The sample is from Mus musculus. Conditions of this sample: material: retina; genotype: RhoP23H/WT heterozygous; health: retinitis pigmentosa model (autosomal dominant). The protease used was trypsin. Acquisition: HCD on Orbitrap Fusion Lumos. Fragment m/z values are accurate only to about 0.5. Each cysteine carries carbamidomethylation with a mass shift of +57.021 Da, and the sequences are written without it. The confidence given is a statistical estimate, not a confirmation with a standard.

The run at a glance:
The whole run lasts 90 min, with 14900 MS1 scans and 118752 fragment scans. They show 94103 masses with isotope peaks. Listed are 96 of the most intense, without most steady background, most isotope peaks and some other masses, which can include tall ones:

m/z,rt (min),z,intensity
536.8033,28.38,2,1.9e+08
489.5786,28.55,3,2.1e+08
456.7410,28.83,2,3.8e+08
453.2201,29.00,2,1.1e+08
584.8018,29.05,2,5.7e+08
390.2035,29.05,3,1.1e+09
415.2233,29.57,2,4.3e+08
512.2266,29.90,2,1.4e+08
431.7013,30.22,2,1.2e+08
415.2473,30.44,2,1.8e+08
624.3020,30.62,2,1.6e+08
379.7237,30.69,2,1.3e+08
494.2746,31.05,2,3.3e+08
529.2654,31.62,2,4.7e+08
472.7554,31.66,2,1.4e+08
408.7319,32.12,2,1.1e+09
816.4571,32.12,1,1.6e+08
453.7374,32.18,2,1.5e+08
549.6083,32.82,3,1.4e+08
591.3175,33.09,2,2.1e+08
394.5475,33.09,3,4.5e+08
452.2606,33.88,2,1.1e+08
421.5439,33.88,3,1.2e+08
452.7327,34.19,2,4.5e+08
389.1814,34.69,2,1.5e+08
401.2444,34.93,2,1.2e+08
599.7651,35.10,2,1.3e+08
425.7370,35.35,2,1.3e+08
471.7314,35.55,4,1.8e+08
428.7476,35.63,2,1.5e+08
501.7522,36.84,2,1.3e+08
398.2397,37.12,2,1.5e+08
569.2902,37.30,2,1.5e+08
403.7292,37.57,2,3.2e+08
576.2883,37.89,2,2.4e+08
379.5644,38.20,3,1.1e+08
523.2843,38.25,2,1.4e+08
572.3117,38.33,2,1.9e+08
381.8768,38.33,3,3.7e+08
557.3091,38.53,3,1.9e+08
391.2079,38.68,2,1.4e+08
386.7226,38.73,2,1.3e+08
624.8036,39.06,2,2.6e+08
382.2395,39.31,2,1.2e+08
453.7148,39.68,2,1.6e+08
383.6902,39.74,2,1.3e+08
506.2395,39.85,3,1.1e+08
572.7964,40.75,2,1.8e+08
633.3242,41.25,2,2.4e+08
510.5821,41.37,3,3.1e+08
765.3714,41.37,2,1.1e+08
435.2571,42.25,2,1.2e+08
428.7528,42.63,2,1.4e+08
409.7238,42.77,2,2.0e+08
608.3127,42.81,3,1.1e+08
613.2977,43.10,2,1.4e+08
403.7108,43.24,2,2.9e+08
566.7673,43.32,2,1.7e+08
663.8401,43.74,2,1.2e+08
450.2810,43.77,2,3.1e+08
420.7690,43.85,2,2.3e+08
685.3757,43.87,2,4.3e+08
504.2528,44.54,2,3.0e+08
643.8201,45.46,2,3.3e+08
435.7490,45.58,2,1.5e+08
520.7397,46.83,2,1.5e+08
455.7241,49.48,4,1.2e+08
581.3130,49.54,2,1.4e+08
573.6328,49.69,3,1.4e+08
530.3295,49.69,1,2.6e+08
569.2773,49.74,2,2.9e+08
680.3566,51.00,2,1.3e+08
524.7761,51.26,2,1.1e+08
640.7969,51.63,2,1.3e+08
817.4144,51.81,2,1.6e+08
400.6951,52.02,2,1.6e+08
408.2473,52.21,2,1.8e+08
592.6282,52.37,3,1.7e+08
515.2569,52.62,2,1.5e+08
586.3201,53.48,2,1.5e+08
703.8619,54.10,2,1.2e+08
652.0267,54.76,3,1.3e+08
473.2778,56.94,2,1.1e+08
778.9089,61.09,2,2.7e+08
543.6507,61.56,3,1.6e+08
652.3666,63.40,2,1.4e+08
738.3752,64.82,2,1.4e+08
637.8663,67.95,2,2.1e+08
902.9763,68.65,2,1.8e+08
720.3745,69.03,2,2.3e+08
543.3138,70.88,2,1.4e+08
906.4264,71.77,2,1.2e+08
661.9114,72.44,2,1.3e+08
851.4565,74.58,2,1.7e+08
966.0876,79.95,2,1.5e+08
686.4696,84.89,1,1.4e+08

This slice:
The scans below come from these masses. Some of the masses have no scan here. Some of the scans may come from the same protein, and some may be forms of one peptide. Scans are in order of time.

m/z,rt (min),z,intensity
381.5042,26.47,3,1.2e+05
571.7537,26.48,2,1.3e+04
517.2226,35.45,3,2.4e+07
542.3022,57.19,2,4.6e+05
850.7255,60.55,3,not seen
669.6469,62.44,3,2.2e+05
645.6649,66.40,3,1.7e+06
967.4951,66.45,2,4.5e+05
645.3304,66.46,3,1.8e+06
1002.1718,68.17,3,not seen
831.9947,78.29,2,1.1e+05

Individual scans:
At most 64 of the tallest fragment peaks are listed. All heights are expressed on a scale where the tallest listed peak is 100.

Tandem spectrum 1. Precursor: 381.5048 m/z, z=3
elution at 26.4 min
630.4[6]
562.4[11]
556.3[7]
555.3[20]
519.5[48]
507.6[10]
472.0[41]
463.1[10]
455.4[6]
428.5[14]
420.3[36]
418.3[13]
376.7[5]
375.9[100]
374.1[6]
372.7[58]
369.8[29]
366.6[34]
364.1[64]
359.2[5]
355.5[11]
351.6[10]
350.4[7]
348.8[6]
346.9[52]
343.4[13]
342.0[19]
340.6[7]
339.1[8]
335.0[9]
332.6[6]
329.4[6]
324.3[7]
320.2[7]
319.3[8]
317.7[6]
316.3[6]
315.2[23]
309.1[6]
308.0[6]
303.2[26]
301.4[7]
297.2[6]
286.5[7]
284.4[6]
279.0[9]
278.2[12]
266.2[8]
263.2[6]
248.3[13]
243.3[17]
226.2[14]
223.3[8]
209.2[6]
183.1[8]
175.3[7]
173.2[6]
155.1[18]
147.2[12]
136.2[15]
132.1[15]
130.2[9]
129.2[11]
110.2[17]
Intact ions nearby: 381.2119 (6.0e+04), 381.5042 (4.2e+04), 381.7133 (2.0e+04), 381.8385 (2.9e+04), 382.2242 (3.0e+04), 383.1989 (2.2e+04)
Annotated peaks:
110.2 → H immonium
136.2 → Y immonium
173.2 → a2
175.3 → y1
183.1 → b2-H2O
278.2 → y5++
303.2 → y3
315.2 → y8+++
346.9 → y6++
375.9 → prec-H2O+++
418.3 → y4
428.5 → y7++
472.0 → y8++
507.6 → y9++
555.3 → y5
556.3 → y5 13C
Candidates, best first:
1) EASYHHDAGR: 0.99

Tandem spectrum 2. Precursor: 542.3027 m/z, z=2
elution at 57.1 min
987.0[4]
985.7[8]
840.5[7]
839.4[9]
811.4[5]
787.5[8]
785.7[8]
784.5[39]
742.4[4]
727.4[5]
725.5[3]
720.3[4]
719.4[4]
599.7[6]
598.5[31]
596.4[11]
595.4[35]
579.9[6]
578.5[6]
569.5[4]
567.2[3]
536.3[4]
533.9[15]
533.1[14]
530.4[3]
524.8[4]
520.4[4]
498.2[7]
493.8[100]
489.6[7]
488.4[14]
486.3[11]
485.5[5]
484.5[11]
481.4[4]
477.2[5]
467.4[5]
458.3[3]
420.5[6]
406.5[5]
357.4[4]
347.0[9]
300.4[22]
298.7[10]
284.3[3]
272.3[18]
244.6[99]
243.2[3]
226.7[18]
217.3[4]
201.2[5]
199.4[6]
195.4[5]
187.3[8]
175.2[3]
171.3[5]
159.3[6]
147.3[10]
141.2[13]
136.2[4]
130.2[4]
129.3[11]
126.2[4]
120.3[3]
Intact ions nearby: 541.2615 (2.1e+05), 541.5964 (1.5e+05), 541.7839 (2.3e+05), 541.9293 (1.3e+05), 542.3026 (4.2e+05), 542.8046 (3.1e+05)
Annotated peaks:
129.3 → y1-H2O
147.3 → y1
244.6 → b2
458.3 → a4
486.3 → b4
598.5 → y5
599.7 → y5 13C
727.4 → b6
Candidates, best first:
1) ENLELQPLK: 0.90

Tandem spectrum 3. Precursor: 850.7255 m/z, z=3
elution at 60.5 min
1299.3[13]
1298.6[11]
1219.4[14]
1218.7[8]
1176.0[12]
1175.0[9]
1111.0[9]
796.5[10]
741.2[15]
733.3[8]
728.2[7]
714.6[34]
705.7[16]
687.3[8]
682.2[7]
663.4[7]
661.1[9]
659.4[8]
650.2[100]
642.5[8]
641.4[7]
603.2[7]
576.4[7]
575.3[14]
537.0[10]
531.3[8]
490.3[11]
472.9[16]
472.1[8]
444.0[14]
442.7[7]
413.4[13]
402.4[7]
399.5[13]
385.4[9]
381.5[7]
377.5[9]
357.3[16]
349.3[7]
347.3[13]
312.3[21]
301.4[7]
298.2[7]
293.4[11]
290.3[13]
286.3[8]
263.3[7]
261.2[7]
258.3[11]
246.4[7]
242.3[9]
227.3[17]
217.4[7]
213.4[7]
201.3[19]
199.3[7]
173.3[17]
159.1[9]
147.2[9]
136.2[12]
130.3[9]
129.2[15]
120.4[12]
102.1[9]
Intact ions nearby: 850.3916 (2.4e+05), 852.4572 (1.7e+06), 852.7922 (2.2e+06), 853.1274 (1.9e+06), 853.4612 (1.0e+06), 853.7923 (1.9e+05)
Annotated peaks:
129.2 → y1-H2O
136.2 → Y immonium
147.2 → y1
159.1 → W immonium
173.3 → a2
201.3 → b2
261.2 → y2
312.3 → b3-H2O
444.0 → y8++
472.1 → b4-H2O
490.3 → b4
531.3 → y13+++
537.0 → y9++
575.3 → a5
603.2 → b5
650.2 → y11++
714.6 → y12++
1111.0 → y18++
1175.0 → y19++
1218.7 → y20++
1298.6 → y11
Candidates, best first:
1) LSECLQEVYEPEWPGRDEANK at M+1: 0.70
2) LSECLQEVYEPEWPGRDEAN(deam)K: 0.10

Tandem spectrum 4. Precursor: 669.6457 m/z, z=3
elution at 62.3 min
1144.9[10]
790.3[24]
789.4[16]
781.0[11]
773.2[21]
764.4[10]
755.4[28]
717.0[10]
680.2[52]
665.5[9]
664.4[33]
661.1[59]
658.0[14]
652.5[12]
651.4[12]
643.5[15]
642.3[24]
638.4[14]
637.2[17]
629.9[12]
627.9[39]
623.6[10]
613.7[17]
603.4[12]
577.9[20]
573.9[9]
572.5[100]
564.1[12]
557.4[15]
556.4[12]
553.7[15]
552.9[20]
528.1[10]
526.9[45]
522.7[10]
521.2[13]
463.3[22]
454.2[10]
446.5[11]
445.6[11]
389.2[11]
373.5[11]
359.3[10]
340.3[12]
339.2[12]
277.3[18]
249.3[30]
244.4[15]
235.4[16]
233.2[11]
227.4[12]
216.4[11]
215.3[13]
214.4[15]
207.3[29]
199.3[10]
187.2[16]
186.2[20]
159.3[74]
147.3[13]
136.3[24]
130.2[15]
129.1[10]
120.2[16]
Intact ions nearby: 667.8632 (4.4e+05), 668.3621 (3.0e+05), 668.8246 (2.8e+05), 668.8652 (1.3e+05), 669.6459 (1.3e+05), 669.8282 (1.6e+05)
Annotated peaks:
120.2 → F immonium
129.1 → y1-H2O
136.3 → Y immonium
147.3 → y1
159.3 → W immonium
249.3 → a2
277.3 → b2
463.3 → b3
521.2 → y4
572.5 → y9++
577.9 → y13+++
680.2 → y11++
755.4 → y6
773.2 → y12++
Candidates, best first:
1) EFWWSQPYQPHTCLK: 0.99

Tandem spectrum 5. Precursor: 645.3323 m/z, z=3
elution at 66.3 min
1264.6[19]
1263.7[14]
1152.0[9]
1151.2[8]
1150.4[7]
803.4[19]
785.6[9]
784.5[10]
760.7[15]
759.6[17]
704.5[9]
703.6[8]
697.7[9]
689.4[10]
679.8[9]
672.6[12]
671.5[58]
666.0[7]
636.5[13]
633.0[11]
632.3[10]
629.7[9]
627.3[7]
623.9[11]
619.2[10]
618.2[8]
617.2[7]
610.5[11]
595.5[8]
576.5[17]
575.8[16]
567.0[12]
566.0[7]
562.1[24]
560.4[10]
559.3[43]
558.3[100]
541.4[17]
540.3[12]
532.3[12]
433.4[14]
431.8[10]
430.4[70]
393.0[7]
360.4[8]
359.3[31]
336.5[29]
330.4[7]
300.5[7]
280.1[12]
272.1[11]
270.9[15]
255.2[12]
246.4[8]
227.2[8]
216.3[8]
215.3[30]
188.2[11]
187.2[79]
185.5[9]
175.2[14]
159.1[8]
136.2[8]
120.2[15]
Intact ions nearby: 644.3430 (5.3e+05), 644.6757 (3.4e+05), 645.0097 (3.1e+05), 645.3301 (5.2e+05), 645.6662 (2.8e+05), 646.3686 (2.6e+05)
Annotated peaks:
120.2 → F immonium
159.1 → W immonium
175.2 → y1
187.2 → a2
215.3 → b2
255.2 → y2-NH3
330.4 → b3
336.5 → y6++
359.3 → y3
360.4 → y3 13C
393.0 → y7++
430.4 → y4
540.3 → y5-H2O
541.4 → y5-NH3
558.3 → y5
559.3 → y5 13C
567.0 → b9-H2O++
575.8 → b9++
632.3 → b10++
671.5 → y6
672.6 → y6 13C
759.6 → y12++ or b6
784.5 → y7
803.4 → y13++
1263.7 → b10
Candidates, best first:
1) TLDSWRDEFLIQASPR: 0.99

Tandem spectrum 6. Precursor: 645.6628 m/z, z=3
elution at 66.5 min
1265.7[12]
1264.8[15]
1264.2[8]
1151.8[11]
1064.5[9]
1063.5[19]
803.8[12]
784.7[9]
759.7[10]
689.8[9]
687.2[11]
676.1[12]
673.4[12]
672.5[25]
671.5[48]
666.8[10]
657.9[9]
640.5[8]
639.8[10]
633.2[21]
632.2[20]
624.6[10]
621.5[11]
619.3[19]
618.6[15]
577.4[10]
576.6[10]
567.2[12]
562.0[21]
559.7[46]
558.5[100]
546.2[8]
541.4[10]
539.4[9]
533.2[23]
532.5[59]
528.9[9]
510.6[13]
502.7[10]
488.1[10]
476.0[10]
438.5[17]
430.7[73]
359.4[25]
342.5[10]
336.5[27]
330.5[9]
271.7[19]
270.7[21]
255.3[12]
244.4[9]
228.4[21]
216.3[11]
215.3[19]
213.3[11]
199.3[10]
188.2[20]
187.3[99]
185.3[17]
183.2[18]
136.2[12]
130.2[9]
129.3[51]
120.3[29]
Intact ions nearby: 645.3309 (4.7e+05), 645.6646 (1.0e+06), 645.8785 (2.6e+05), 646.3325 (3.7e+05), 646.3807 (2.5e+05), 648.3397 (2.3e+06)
Against scan 5, the neutral mass is about 0.99 Da heavier. The peaks in common include scan 5's b2, y3, y5, y6, y6++, y7 and y13++.
Annotated peaks:
120.3 → F immonium
187.3 → a2
215.3 → b2
336.5 → y6++
359.4 → y3
438.5 → b7++
541.4 → y5-NH3
558.5 → y5
576.6 → b9++
633.2 → b10++
639.8 → prec-H2O+++
671.5 → y6
672.5 → y6 13C
689.8 → b11++
784.7 → y7
803.8 → y13++
1151.8 → b9
1264.8 → b10
1265.7 → b10 13C
Candidates, best first:
1) TLDSWR(cit)DEFLIQASPR: 0.80

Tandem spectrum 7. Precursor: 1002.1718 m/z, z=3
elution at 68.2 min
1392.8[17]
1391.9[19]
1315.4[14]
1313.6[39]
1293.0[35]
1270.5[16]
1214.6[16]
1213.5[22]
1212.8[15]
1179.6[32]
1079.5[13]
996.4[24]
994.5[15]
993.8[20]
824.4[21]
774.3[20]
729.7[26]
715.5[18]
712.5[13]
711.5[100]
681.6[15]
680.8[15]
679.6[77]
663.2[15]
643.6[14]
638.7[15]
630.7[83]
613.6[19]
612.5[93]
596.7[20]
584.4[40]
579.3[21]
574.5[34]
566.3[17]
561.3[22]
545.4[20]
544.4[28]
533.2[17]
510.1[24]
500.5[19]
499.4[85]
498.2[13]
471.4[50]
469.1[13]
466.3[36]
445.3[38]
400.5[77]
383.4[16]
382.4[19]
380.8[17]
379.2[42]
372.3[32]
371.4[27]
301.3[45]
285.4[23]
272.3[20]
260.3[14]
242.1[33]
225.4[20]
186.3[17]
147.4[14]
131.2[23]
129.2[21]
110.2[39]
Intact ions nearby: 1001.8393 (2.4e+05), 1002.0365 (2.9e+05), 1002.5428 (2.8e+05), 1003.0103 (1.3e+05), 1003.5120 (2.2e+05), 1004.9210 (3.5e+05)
Annotated peaks:
110.2 → H immonium
129.2 → y1-H2O
242.1 → b2
260.3 → y2
379.2 → b3
445.3 → y4
466.3 → b4
544.4 → y5
561.3 → b5-H2O
566.3 → b10++
579.3 → b5
679.6 → b12++
715.5 → b19+++
729.7 → b13++
774.3 → y14++ or y7
824.4 → y15++
994.5 → b9
996.4 → prec-H2O+++
1213.5 → y22++
1270.5 → y23++
1313.6 → y24++
Candidates, best first:
1) IQHSITAQDHQ(deam)PTPDSCIISMVVGQLK: 0.60
2) IQHSITAQDHQPTPDSCIISMVVGQLK at M+1: 0.30
3) IQHSITAQ(deam)DHQPTPDSCIISMVVGQLK: 0.05

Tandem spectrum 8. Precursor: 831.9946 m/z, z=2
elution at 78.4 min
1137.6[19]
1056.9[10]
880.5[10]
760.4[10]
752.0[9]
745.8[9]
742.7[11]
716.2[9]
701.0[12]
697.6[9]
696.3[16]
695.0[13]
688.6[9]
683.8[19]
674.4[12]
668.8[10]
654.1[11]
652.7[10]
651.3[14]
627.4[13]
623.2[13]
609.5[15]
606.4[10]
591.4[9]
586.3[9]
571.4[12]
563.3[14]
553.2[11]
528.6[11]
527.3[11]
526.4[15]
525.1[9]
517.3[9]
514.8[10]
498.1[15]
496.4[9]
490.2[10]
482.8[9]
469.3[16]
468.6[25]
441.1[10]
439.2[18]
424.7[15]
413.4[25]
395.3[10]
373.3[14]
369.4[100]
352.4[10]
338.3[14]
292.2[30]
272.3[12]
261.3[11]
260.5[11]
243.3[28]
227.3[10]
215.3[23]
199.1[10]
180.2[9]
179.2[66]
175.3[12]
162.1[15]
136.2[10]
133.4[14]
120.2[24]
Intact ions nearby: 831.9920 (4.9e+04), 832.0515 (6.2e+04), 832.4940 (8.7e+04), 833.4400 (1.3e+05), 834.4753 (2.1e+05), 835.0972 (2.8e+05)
Annotated peaks:
175.3 → y1
215.3 → a2
243.3 → b2
272.3 → y2
338.3 → b3-H2O
352.4 → y3-NH3
369.4 → y3
395.3 → b4-H2O
413.4 → b4
441.1 → y8++
468.6 → y4
526.4 → b5
609.5 → b6-H2O
627.4 → b6
880.5 → y8
1137.6 → y11
Candidates, best first:
1) EILGLTGVALEVVPPR: 0.99

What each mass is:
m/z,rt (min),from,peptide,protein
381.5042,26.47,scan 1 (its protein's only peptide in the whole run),EASYHHDAGR,Ppp3cc (rests on one peptide)
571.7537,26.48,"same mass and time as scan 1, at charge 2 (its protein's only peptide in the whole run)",EASYHHDAGR,Ppp3cc (rests on one peptide)
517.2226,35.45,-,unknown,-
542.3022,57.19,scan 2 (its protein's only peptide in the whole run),ENLELQPLK,Cage1 (rests on one peptide)
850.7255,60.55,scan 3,LSECLQEVYEPEWPGRDEANK at M+1 (uncertain),"Bin1, if the peptide is right"
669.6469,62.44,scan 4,EFWWSQPYQPHTCLK,Mpp4
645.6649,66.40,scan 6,TLDSWR(cit)DEFLIQASPR (uncertain),"Rab7a, if the peptide is right"
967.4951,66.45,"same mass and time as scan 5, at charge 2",TLDSWRDEFLIQASPR,Rab7a
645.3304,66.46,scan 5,TLDSWRDEFLIQASPR,Rab7a
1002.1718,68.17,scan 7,IQHSITAQDHQ(deam)PTPDSCIISMVVGQLK (modification uncertain),Nutf2
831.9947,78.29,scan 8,EILGLTGVALEVVPPR,Uncharacterized protein (Q9D927)